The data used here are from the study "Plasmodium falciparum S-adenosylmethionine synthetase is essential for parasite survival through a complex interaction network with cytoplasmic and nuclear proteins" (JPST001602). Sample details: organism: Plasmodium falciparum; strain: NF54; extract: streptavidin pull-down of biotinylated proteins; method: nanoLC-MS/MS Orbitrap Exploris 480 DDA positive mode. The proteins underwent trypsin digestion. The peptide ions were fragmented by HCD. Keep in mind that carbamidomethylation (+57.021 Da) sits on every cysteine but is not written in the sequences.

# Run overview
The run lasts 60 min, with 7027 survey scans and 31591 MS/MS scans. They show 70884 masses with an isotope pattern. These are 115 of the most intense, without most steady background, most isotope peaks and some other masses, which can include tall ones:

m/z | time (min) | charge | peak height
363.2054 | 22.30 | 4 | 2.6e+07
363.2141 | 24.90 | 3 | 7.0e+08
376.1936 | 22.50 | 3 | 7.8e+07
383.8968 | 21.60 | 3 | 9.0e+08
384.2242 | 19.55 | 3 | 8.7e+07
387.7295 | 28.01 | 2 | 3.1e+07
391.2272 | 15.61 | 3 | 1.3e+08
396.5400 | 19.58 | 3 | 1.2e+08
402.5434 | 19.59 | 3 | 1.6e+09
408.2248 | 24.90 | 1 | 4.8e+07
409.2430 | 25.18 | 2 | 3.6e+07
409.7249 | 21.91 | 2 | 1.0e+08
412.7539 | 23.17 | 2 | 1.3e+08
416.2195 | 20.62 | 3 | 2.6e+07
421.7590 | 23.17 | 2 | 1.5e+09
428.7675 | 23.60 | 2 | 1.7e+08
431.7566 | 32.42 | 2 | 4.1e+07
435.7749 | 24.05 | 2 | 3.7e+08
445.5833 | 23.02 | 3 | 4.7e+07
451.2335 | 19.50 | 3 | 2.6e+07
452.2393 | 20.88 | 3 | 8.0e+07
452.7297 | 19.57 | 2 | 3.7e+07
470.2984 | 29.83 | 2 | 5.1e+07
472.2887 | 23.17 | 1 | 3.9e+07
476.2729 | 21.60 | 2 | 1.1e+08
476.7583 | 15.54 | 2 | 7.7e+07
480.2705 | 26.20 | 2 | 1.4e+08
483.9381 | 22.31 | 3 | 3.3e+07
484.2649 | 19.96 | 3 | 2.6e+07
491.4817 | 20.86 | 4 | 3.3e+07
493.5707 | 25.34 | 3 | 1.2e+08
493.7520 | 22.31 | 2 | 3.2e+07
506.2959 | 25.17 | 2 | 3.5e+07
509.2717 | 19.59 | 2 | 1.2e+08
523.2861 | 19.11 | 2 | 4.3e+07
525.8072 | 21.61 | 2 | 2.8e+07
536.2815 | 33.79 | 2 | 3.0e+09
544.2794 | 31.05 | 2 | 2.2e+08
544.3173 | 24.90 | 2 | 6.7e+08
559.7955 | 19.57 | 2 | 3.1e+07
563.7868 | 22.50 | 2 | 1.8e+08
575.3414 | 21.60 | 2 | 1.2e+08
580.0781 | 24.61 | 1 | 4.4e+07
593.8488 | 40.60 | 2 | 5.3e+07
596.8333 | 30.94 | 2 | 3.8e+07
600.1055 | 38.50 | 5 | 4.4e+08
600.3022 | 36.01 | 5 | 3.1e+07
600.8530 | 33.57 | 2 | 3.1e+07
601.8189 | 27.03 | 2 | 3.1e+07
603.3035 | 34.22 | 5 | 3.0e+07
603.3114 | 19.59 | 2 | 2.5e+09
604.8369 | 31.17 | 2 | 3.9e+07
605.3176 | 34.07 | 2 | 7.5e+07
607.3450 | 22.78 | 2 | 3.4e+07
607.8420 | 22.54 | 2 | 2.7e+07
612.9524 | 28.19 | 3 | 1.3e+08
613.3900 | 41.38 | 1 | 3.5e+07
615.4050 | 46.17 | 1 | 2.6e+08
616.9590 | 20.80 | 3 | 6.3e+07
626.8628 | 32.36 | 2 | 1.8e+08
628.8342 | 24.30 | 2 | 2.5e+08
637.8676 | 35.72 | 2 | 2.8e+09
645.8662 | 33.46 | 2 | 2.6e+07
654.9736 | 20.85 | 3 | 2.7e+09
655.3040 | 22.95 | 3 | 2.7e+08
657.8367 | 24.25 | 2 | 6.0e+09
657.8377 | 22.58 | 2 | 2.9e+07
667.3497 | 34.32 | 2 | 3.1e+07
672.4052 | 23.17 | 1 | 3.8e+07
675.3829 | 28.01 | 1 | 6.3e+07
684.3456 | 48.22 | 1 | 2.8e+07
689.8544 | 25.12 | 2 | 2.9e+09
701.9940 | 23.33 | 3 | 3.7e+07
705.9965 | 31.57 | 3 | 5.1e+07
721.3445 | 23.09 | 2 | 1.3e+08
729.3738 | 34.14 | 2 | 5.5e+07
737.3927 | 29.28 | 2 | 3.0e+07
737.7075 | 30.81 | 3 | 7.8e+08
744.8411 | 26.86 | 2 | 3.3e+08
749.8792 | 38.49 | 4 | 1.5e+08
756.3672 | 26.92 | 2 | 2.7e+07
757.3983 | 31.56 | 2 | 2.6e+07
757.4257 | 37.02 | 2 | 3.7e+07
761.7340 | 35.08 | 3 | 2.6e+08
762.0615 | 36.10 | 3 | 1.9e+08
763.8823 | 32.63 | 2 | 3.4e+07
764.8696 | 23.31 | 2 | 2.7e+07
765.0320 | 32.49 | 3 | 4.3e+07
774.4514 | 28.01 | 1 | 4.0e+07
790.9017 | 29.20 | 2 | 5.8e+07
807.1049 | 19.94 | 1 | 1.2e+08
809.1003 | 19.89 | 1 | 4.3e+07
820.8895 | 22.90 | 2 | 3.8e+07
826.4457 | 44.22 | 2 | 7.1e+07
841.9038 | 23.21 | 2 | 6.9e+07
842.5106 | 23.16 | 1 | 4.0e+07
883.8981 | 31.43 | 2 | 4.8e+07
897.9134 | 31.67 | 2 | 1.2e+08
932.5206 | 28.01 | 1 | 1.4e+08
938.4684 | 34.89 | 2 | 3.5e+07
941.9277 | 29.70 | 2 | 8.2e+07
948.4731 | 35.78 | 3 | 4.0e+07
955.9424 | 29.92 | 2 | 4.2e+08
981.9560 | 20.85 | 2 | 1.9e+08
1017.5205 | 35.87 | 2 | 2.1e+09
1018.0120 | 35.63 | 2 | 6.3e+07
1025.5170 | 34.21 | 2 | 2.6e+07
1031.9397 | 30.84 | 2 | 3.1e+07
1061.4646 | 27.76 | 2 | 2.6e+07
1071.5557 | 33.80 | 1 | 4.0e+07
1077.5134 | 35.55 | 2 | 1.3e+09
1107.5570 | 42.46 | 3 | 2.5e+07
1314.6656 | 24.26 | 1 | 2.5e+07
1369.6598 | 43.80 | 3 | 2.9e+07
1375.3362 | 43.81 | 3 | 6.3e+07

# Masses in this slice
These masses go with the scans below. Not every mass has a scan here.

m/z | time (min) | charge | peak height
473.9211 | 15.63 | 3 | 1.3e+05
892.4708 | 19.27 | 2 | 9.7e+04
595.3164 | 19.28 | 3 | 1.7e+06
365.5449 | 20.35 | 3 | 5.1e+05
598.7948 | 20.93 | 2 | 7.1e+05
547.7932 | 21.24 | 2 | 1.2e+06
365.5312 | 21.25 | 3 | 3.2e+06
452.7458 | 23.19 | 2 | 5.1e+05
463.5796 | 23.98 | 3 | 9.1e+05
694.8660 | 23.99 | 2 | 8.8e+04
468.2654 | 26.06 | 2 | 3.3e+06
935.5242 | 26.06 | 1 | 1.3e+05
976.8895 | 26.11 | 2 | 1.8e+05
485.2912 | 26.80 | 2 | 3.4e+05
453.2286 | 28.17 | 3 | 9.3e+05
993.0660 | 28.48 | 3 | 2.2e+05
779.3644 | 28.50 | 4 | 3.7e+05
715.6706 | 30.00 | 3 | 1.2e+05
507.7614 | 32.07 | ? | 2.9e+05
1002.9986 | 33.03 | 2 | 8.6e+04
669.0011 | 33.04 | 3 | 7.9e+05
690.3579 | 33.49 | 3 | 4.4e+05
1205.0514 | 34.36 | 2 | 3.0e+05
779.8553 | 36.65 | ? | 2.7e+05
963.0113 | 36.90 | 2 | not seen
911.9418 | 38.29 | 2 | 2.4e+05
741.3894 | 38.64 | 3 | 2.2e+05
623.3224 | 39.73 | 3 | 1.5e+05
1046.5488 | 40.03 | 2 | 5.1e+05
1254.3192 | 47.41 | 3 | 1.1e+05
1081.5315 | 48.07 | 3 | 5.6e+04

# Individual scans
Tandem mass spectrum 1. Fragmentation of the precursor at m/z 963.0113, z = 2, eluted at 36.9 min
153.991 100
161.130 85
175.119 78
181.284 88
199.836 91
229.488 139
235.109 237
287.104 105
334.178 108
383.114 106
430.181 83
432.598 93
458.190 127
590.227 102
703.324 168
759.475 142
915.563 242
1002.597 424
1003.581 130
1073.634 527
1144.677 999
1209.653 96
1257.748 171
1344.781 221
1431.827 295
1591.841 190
Peptide candidates:
* YAVCSSIAASGVTSLVLAR | 0.99
Matched peaks: 175.119 [y1]; 235.109 [b2]; 334.178 [b3]; 759.475 [y7]; 915.563 [y9]; 1002.597 [y10]; 1073.634 [y11]; 1144.677 [y12]; 1257.748 [y13]; 1344.781 [y14]; 1431.827 [y15]; 1591.841 [y16]

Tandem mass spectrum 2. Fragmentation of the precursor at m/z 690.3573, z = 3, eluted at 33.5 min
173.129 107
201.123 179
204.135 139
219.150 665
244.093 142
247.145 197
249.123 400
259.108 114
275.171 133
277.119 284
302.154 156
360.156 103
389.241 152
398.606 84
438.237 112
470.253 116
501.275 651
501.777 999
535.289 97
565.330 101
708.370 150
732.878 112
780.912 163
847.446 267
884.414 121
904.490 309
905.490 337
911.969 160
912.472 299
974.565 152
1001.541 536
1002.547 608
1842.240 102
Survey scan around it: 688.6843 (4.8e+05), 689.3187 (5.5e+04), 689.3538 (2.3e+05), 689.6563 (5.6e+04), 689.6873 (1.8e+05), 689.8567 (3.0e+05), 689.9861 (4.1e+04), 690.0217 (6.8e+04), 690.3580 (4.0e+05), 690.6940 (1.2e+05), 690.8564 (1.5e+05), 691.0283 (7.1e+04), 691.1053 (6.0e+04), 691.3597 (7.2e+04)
Peptide candidates:
* FVEPGRLCLIEYGPYAGK | 0.90
Matched peaks: 204.135 [y2]; 219.150 [a2]; 247.145 [b2]; 275.171 [y3]; 438.237 [y4]; 535.289 [y5]; 847.446 [y15++]; 884.414 [y8]; 911.969 [y16++]; 912.472 [y16++ isotope]

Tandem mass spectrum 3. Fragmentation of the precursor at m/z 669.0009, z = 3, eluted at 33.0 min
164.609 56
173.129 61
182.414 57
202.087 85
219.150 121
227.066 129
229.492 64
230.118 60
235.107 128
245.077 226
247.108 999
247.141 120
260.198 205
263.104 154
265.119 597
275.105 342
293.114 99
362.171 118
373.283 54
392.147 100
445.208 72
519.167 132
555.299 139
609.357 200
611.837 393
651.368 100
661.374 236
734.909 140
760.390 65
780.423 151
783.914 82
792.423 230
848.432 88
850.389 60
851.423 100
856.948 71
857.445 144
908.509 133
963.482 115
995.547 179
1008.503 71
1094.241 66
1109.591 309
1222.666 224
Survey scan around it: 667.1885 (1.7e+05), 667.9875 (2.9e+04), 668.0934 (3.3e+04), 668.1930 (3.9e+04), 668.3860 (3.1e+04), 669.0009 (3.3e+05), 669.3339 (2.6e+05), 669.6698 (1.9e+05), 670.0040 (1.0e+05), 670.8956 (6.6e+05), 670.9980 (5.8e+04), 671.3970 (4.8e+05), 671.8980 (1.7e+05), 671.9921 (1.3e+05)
Peptide candidates:
* EYEDFVLNSKEYDIIK | 0.99
Matched peaks: 227.066 [ED-H2O internal]; 235.107 [DF-CO internal]; 245.077 [ED internal]; 260.198 [y2]; 263.104 [DF internal]; 265.119 [a2]; 275.105 [b2-H2O]; 293.114 [b2]; 362.171 [DFV internal]; 373.283 [y3]; 392.147 [EDF internal]; 519.167 [b4-H2O]; 555.299 [y9++]; 611.837 [y10++]; 651.368 [y5]; 661.374 [y11++]; 734.909 [y12++]; 780.423 [y6]; 783.914 [y13-NH3++]; 792.423 [y13++]; 848.432 [y14-NH3++]; 856.948 [y14++]; 857.445 [y14++ isotope]; 908.509 [y7]; 995.547 [y8]; 1109.591 [y9]; 1222.666 [y10]

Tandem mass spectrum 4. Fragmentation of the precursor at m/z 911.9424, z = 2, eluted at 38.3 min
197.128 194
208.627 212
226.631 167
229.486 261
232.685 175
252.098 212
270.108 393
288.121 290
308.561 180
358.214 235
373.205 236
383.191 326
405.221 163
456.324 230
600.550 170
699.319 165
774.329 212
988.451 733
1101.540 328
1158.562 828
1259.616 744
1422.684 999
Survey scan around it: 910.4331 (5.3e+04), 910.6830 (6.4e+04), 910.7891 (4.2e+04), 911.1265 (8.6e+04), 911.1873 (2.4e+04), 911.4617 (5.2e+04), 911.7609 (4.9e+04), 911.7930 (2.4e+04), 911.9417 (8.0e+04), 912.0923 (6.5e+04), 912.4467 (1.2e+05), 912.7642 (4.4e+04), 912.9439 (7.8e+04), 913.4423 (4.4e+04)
Peptide candidates:
* EASIYTGITLCEYFR | 0.99
Matched peaks: 270.108 [b3-H2O]; 288.121 [b3]; 383.191 [b4-H2O]; 774.329 [y5]; 988.451 [y7]; 1101.540 [y8]; 1158.562 [y9]; 1259.616 [y10]; 1422.684 [y11]

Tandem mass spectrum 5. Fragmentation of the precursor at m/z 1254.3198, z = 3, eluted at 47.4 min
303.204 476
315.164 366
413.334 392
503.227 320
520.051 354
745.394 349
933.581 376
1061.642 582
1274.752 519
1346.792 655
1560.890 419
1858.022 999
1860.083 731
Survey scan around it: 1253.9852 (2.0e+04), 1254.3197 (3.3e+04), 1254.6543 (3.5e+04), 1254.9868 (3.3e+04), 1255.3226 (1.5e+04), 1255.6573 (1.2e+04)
Peptide candidates:
* ALEAFNVSEEEWGVNVQPLSGSAANVQALYALVGVK as its M+1 isotope | 0.60
Matched peaks: 303.204 [y3]; 745.394 [b7]; 933.581 [y9]; 1061.642 [y10]; 1274.752 [y12]; 1560.890 [y16]

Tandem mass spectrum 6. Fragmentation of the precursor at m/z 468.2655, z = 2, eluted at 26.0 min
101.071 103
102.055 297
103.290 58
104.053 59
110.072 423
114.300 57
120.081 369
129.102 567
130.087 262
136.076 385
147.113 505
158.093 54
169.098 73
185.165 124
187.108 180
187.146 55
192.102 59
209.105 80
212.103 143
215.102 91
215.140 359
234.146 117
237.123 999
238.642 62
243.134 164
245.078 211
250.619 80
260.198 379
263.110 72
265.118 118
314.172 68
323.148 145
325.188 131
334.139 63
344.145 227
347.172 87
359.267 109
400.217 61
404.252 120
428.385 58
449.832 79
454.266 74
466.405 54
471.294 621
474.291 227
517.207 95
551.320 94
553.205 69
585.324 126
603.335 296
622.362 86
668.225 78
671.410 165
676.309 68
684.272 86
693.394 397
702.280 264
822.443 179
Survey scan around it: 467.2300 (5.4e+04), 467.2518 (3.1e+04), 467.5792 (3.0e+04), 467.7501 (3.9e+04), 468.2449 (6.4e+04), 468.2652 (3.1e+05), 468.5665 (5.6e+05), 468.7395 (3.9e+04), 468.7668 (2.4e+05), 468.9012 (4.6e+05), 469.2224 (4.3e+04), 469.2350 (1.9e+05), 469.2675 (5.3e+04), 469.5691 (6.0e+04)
Peptide candidates:
* IEAAFGLSK | 0.99
Matched peaks: 102.055 [imm E]; 120.081 [imm F]; 129.102 [y1-H2O]; 130.087 [y1-NH3]; 147.113 [y1]; 215.140 [a2]; 234.146 [y2]; 243.134 [b2]; 314.172 [b3]; 347.172 [AAFG internal]; 404.252 [y4]; 551.320 [y5]; 622.362 [y6]; 693.394 [y7]; 822.443 [y8]
Likely co-fragmented peptide: NAHTYDVEDVLK (3+), giving 260.198 [y2]; 323.148 [b3]; 359.267 [y3]; 474.291 [y4]; 603.335 [y5]

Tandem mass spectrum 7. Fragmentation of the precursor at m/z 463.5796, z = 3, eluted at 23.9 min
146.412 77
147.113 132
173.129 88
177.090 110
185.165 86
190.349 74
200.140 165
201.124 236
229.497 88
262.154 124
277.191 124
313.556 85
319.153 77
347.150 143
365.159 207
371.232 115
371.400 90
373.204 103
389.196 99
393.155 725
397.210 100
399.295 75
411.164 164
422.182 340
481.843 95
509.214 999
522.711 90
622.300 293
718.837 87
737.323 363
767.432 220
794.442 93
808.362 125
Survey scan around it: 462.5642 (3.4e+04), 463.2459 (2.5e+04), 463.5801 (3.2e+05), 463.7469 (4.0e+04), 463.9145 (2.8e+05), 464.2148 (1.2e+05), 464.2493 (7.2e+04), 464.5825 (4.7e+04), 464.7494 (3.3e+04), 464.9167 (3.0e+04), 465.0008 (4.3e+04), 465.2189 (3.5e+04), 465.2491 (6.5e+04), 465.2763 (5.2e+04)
Peptide candidates:
* LKEPLADLSCSR | 0.99
Matched peaks: 173.129 [LS-CO internal]; 201.124 [LS internal]; 262.154 [y2]; 371.232 [b3]; 397.210 [PLAD internal]; 422.182 [y3]; 509.214 [y4]; 622.300 [y5]; 737.323 [y6]; 767.432 [b7]; 808.362 [y7]

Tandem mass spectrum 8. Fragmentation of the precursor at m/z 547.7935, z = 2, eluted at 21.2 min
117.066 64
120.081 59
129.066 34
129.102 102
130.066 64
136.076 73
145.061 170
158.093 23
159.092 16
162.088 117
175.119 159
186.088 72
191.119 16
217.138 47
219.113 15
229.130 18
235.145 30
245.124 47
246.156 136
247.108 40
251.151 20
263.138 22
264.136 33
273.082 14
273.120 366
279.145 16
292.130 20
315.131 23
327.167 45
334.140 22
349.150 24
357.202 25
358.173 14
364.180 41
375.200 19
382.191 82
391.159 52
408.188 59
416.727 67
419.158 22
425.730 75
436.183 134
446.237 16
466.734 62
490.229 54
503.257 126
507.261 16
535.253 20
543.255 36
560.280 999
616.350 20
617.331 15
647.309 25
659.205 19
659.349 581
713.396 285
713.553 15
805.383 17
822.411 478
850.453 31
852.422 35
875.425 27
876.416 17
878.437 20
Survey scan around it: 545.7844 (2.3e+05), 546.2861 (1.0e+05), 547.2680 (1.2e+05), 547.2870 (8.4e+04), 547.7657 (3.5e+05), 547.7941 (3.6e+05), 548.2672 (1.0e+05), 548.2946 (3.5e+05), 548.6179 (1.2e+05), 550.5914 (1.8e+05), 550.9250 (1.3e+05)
Peptide candidates:
* MIHPNIVDR | 0.90
Matched peaks: 158.093 [y1-NH3]; 175.119 [y1]; 217.138 [a2]; 273.120 [y2-NH3]; 357.202 [y6++]; 364.180 [b3-H2O]; 382.191 [b3]; 416.727 [y7-H2O++]; 425.730 [y7++]; 616.350 [y5]; 713.396 [y6]; 850.453 [y7]
Likely co-fragmented peptide: FADLSEAANR (2+), giving 219.113 [b2]; 334.140 [b3]; 560.280 [y5]; 647.309 [y6]; 875.425 [y8]

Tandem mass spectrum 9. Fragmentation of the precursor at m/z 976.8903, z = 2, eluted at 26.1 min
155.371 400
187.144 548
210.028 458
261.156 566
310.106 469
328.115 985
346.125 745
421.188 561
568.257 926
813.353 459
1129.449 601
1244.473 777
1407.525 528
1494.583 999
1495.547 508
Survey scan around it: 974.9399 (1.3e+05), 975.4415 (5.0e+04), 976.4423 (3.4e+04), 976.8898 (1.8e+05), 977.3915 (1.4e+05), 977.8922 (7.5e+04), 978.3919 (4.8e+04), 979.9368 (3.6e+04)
Peptide candidates:
* EDTLSYDNSDNMFCNK | 0.99
Matched peaks: 261.156 [y2]; 328.115 [b3-H2O]; 346.125 [b3]; 421.188 [y3]; 568.257 [y4]; 813.353 [y6]; 1129.449 [y9]; 1244.473 [y10]; 1407.525 [y11]; 1494.583 [y12]

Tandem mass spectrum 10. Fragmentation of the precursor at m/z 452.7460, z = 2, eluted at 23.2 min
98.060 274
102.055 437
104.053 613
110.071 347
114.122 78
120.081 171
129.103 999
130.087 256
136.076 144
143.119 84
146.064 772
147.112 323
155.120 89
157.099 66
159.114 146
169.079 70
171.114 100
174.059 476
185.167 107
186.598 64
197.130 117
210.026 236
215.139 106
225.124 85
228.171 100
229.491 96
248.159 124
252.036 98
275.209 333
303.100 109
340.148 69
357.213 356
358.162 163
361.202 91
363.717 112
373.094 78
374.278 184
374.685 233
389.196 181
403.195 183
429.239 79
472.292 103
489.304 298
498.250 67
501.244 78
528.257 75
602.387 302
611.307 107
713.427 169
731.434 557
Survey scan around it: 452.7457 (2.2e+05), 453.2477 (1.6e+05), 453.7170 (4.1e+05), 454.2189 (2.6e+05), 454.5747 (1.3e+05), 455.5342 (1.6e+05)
Peptide candidates:
* (+42.01)-MEIDVKK | 0.99
Matched peaks: 102.055 [imm E]; 104.053 [imm M]; 129.103 [y1-H2O]; 130.087 [y1-NH3]; 146.064 [a1]; 147.112 [y1]; 174.059 [b1]; 228.171 [VK internal]; 275.209 [y2]; 303.100 [b2]; 340.148 [EID-H2O internal]; 357.213 [y6-H2O++]; 358.162 [EID internal]; 374.278 [y3]; 489.304 [y4]; 602.387 [y5]; 713.427 [y6-H2O]; 731.434 [y6]

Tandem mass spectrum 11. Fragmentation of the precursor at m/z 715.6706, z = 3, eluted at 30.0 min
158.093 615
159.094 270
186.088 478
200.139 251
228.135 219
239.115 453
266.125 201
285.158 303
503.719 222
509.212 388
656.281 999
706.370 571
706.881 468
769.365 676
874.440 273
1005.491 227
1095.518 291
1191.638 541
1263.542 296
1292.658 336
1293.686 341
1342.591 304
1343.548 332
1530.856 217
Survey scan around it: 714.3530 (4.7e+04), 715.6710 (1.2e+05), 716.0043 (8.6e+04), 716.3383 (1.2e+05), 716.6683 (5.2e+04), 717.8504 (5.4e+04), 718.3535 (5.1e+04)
Peptide candidates:
* NAVINYKDDDDILFCSSR | 0.90
Matched peaks: 158.093 [a2]; 186.088 [b2]; 200.139 [IN-CO internal]; 228.135 [IN internal]; 285.158 [b3]; 509.212 [y4]; 656.281 [y5]; 769.365 [y6]; 1263.542 [b11]

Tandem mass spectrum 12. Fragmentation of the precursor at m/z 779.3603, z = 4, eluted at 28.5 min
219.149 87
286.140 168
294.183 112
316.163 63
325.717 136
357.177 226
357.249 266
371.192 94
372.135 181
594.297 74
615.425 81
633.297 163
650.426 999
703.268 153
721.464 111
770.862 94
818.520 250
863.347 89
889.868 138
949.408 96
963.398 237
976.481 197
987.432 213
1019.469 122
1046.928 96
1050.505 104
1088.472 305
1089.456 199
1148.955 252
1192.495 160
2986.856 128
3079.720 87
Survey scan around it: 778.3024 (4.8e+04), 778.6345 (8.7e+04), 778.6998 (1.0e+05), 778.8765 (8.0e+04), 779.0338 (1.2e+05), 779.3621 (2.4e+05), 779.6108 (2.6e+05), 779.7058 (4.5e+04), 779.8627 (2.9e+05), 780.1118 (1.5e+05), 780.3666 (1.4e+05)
Peptide candidates:
* SSSDKDENTIDYGNHDFPCNPAPPVPIK | 0.90
Matched peaks: 294.183 [PPV internal]; 325.717 [y6++]; 357.249 [y3]; 372.135 [PCN internal]; 650.426 [y6]; 721.464 [y7]; 818.520 [y8]; 863.347 [b8]; 889.868 [b16++]; 963.398 [b17++]; 1019.469 [y18++]; 1148.955 [b20++]; 1192.495 [b11]

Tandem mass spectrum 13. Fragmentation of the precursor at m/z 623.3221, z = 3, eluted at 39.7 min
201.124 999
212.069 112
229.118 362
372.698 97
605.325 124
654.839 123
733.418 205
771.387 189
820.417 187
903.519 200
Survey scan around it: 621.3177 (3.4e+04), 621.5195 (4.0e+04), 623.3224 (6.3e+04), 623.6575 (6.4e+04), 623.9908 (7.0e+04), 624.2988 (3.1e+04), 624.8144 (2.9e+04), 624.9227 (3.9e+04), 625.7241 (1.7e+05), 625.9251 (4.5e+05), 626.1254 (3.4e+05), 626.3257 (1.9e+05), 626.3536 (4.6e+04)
Peptide candidates:
* DIVTMEEFAVKLESTR | 0.90
Matched peaks: 201.124 [a2]; 229.118 [b2]; 605.325 [y5]; 654.839 [y11++]; 733.418 [y6]; 820.417 [y14++]; 903.519 [y8]

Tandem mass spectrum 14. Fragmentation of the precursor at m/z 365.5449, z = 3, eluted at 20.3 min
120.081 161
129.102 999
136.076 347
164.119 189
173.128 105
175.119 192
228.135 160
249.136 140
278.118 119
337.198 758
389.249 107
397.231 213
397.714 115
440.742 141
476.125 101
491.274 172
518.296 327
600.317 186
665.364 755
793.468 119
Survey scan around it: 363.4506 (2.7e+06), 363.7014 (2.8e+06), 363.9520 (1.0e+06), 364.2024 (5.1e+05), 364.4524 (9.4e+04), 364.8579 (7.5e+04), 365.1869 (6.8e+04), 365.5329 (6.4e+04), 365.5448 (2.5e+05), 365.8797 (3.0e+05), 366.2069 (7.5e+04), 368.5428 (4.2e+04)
Peptide candidates:
* ITSKFETLR | 0.99
Matched peaks: 120.081 [imm F]; 175.119 [y1]; 389.249 [y3]; 397.231 [y6++]; 440.742 [y7++]; 491.274 [y8++]; 518.296 [y4]; 665.364 [y5]; 793.468 [y6]

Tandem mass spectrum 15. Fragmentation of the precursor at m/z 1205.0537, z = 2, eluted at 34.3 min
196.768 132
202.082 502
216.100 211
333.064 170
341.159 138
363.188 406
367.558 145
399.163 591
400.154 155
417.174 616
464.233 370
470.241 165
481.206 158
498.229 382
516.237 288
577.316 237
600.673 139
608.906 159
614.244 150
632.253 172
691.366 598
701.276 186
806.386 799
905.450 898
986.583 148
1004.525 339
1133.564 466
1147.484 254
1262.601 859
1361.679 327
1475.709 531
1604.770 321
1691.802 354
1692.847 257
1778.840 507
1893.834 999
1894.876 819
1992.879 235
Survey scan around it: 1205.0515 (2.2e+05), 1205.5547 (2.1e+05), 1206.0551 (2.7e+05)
Peptide candidates:
* NSNTVDSSENVEEVVDNLTSEK | 0.99
Matched peaks: 202.082 [b2]; 363.188 [y3]; 399.163 [b4-H2O]; 400.154 [b4-NH3]; 417.174 [b4]; 464.233 [y4]; 498.229 [b5-H2O]; 516.237 [b5]; 577.316 [y5]; 614.244 [b6-NH3]; 691.366 [y6]; 701.276 [b7-NH3]; 806.386 [y7]; 905.450 [y8]; 1004.525 [y9]; 1133.564 [y10]; 1147.484 [b11]; 1262.601 [y11]; 1361.679 [y12]; 1475.709 [y13]; 1604.770 [y14]; 1691.802 [y15]; 1778.840 [y16]; 1893.834 [y17]

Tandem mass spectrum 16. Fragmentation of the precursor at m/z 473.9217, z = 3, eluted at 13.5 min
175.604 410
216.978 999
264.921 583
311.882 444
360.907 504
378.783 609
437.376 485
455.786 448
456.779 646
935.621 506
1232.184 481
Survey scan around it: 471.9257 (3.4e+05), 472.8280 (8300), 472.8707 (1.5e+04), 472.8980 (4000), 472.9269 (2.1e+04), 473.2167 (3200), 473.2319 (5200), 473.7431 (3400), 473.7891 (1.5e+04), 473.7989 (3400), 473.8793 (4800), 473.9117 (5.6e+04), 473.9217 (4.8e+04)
Peptide candidates: no reliable match

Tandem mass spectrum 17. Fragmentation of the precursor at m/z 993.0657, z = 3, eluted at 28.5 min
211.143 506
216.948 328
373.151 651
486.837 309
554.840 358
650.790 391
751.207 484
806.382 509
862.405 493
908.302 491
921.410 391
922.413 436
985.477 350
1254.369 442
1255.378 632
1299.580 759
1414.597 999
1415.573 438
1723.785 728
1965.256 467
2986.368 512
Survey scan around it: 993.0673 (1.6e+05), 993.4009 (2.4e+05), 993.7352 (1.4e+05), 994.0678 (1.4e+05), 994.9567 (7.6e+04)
Peptide candidates:
* WADMCEDCDAPLVDTYNDNNDMKGK | 0.90
Matched peaks: 211.143 [PL internal]; 373.151 [b3]; 806.382 [y7]; 862.405 [y15++]; 908.302 [b7]; 921.410 [y8]; 922.413 [y8 isotope]; 1254.369 [b10]; 1255.378 [b10 isotope]; 1299.580 [y11]; 1414.597 [y12]; 1723.785 [y15]

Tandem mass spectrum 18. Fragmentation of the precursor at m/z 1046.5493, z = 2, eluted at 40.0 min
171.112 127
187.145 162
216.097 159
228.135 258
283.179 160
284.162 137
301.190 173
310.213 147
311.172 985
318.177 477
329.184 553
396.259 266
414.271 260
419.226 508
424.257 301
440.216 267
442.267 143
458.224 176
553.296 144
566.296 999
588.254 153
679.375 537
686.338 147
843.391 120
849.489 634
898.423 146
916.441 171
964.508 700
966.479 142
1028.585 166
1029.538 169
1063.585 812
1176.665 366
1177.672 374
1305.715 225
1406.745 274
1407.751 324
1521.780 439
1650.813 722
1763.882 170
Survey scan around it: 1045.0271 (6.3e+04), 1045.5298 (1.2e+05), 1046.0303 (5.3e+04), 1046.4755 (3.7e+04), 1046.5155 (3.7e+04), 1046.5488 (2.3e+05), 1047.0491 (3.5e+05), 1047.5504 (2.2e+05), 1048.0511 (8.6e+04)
Peptide candidates:
* LGGTIEDTEIVDGLIFTGNK | 0.99
Matched peaks: 171.112 [b2]; 216.097 [GGT internal]; 228.135 [b3]; 301.190 [a4]; 311.172 [b4-H2O]; 318.177 [y3]; 329.184 [b4]; 414.271 [a5]; 419.226 [y4]; 424.257 [b5-H2O]; 442.267 [b5]; 553.296 [b6-H2O]; 566.296 [y5]; 679.375 [y6]; 686.338 [b7]; 849.489 [y8]; 898.423 [b9-H2O]; 916.441 [b9]; 964.508 [y9]; 1063.585 [y10]; 1176.665 [y11]; 1177.672 [y11 isotope]; 1305.715 [y12]; 1406.745 [y13]; 1407.751 [y13 isotope]; 1521.780 [y14]; 1650.813 [y15]; 1763.882 [y16]

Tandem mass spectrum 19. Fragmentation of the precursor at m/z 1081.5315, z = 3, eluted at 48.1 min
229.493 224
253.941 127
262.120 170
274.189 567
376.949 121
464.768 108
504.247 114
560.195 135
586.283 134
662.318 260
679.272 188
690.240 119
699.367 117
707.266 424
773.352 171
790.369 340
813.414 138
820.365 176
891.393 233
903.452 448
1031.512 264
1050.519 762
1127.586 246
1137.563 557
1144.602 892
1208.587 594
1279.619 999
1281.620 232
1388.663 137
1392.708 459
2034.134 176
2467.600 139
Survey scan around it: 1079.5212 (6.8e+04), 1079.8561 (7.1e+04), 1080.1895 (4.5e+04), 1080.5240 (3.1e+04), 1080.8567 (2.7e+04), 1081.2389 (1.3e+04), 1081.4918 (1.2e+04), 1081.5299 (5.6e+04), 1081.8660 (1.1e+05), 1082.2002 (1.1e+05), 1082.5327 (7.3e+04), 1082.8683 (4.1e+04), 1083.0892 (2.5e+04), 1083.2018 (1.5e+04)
Peptide candidates:
* DKNDILNFAIPMGCNFIAASFIQSADDVR | 0.99
Matched peaks: 262.120 [NF internal]; 274.189 [y2]; 504.247 [y4]; 560.195 [PMGCN internal]; 586.283 [b5]; 662.318 [y6]; 699.367 [b6]; 707.266 [PMGCNF internal]; 773.352 [y7-NH3]; 790.369 [y7]; 813.414 [b7]; 903.452 [y8]; 1031.512 [b9]; 1050.519 [y9]; 1127.586 [b10-NH3]; 1137.563 [y10]; 1144.602 [b10]; 1208.587 [y11]; 1279.619 [y12]; 1392.708 [y13]

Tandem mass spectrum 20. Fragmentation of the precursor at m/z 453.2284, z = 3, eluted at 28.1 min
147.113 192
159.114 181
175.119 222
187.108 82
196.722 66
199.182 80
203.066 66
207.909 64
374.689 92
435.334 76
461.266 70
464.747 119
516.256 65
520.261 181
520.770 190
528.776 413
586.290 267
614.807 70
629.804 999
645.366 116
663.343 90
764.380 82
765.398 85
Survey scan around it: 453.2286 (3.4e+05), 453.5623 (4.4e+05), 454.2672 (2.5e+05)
Peptide candidates:
* VSDQFTAMFRR | 0.99
Matched peaks: 159.114 [a2]; 175.119 [y1]; 187.108 [b2]; 203.066 [SD internal]; 461.266 [y3-NH3]; 464.747 [y7++]; 520.261 [y8-NH3++]; 528.776 [y8++]; 586.290 [y9++]; 629.804 [y10++]; 663.343 [y5-NH3]

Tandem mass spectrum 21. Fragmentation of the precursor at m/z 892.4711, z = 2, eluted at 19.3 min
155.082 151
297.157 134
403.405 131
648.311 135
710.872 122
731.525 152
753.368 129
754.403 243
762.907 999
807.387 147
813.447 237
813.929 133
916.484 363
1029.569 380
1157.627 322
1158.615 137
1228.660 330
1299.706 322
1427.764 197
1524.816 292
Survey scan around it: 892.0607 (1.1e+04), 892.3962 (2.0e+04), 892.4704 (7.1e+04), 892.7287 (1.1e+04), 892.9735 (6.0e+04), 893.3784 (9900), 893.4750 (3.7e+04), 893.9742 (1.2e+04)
Peptide candidates:
* ASTPGAAAQIQEVKEQR | 0.99
Matched peaks: 155.082 [PG internal]; 297.157 [PGAA internal]; 754.403 [y14-NH3++]; 762.907 [y14++]; 813.447 [y15++]; 916.484 [y7]; 1029.569 [y8]; 1157.627 [y9]; 1228.660 [y10]; 1299.706 [y11]; 1427.764 [y13]; 1524.816 [y14]

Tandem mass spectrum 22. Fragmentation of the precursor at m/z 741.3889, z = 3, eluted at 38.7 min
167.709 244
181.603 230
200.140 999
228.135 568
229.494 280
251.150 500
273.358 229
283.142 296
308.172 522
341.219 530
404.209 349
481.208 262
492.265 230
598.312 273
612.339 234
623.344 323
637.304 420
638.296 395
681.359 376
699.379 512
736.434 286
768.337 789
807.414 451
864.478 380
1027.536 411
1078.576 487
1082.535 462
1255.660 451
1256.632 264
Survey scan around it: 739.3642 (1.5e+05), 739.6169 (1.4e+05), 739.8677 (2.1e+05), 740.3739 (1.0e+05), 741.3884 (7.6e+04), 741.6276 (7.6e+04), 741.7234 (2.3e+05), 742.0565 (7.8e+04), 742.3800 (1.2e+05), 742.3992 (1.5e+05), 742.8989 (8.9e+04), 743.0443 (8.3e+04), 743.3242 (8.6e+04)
Peptide candidates:
* HLTIFSPDGNLYQIEYAIK | 0.90
Matched peaks: 251.150 [b2]; 598.312 [b11++]; 612.339 [b5]; 623.344 [y5]; 681.359 [b6-H2O]; 699.379 [b6]; 736.434 [y6]; 864.478 [y7]; 1027.536 [y8]; 1082.535 [b10]

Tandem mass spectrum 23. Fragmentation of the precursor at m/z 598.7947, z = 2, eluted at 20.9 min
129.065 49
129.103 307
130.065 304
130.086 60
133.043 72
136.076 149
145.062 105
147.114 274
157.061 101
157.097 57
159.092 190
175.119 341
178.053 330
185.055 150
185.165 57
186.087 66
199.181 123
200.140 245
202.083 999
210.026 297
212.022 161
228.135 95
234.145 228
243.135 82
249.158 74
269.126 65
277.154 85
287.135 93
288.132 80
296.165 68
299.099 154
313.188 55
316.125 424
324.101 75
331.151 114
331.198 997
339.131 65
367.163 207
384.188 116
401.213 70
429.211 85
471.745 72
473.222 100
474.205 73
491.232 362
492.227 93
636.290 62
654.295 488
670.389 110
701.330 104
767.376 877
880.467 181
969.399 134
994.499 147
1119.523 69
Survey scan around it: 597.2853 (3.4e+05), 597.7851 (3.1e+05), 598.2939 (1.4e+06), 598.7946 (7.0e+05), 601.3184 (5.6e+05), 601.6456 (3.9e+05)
Peptide candidates:
* SNNIIYCPSK as its M+1 isotope | 0.99
Matched peaks: 129.103 [y1-H2O]; 130.086 [y1-NH3]; 133.043 [imm C(cam)]; 136.076 [imm Y]; 147.114 [y1]; 185.055 [b2-NH3]; 200.140 [NI-CO internal]; 202.083 [b2]; 228.135 [NI internal]; 234.145 [y2]; 249.158 [IY-CO internal]; 277.154 [IY internal]; 288.132 [a3]; 299.099 [b3-NH3]; 313.188 [y3-H2O]; 316.125 [b3]; 324.101 [YC internal]; 331.198 [y3]; 384.188 [y6++]; 401.213 [a4]; 429.211 [b4]; 473.222 [y4-H2O]; 474.205 [y4-NH3]; 491.232 [y4]; 636.290 [y5-H2O]; 654.295 [y5]; 767.376 [y6]; 880.467 [y7]; 994.499 [y8]

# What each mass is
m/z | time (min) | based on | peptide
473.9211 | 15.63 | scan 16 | unknown
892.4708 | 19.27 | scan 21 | ASTPGAAAQIQEVKEQR
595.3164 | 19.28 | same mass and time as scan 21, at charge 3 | ASTPGAAAQIQEVKEQR
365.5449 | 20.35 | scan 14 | ITSKFETLR
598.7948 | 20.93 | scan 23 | SNNIIYCPSK as its M+1 isotope
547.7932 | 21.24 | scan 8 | MIHPNIVDR
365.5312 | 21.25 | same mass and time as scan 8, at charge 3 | MIHPNIVDR
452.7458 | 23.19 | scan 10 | (+42.01)-MEIDVKK
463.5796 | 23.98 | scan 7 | LKEPLADLSCSR
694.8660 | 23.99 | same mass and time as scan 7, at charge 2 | LKEPLADLSCSR
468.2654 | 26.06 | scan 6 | IEAAFGLSK
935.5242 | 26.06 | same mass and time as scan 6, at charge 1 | IEAAFGLSK
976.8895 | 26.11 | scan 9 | EDTLSYDNSDNMFCNK
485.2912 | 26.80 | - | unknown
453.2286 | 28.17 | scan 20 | VSDQFTAMFRR
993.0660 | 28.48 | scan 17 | WADMCEDCDAPLVDTYNDNNDMKGK
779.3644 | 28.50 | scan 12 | SSSDKDENTIDYGNHDFPCNPAPPVPIK
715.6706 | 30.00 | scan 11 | NAVINYKDDDDILFCSSR
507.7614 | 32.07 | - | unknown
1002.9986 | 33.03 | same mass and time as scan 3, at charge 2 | EYEDFVLNSKEYDIIK
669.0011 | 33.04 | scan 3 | EYEDFVLNSKEYDIIK
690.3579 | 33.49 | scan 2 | FVEPGRLCLIEYGPYAGK
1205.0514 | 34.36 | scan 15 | NSNTVDSSENVEEVVDNLTSEK
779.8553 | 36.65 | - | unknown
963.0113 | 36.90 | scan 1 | YAVCSSIAASGVTSLVLAR
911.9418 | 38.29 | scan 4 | EASIYTGITLCEYFR
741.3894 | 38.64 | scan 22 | HLTIFSPDGNLYQIEYAIK
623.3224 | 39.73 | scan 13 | DIVTMEEFAVKLESTR
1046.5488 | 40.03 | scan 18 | LGGTIEDTEIVDGLIFTGNK
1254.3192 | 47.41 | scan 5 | ALEAFNVSEEEWGVNVQPLSGSAANVQALYALVGVK as its M+1 isotope (uncertain)
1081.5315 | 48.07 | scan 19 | DKNDILNFAIPMGCNFIAASFIQSADDVR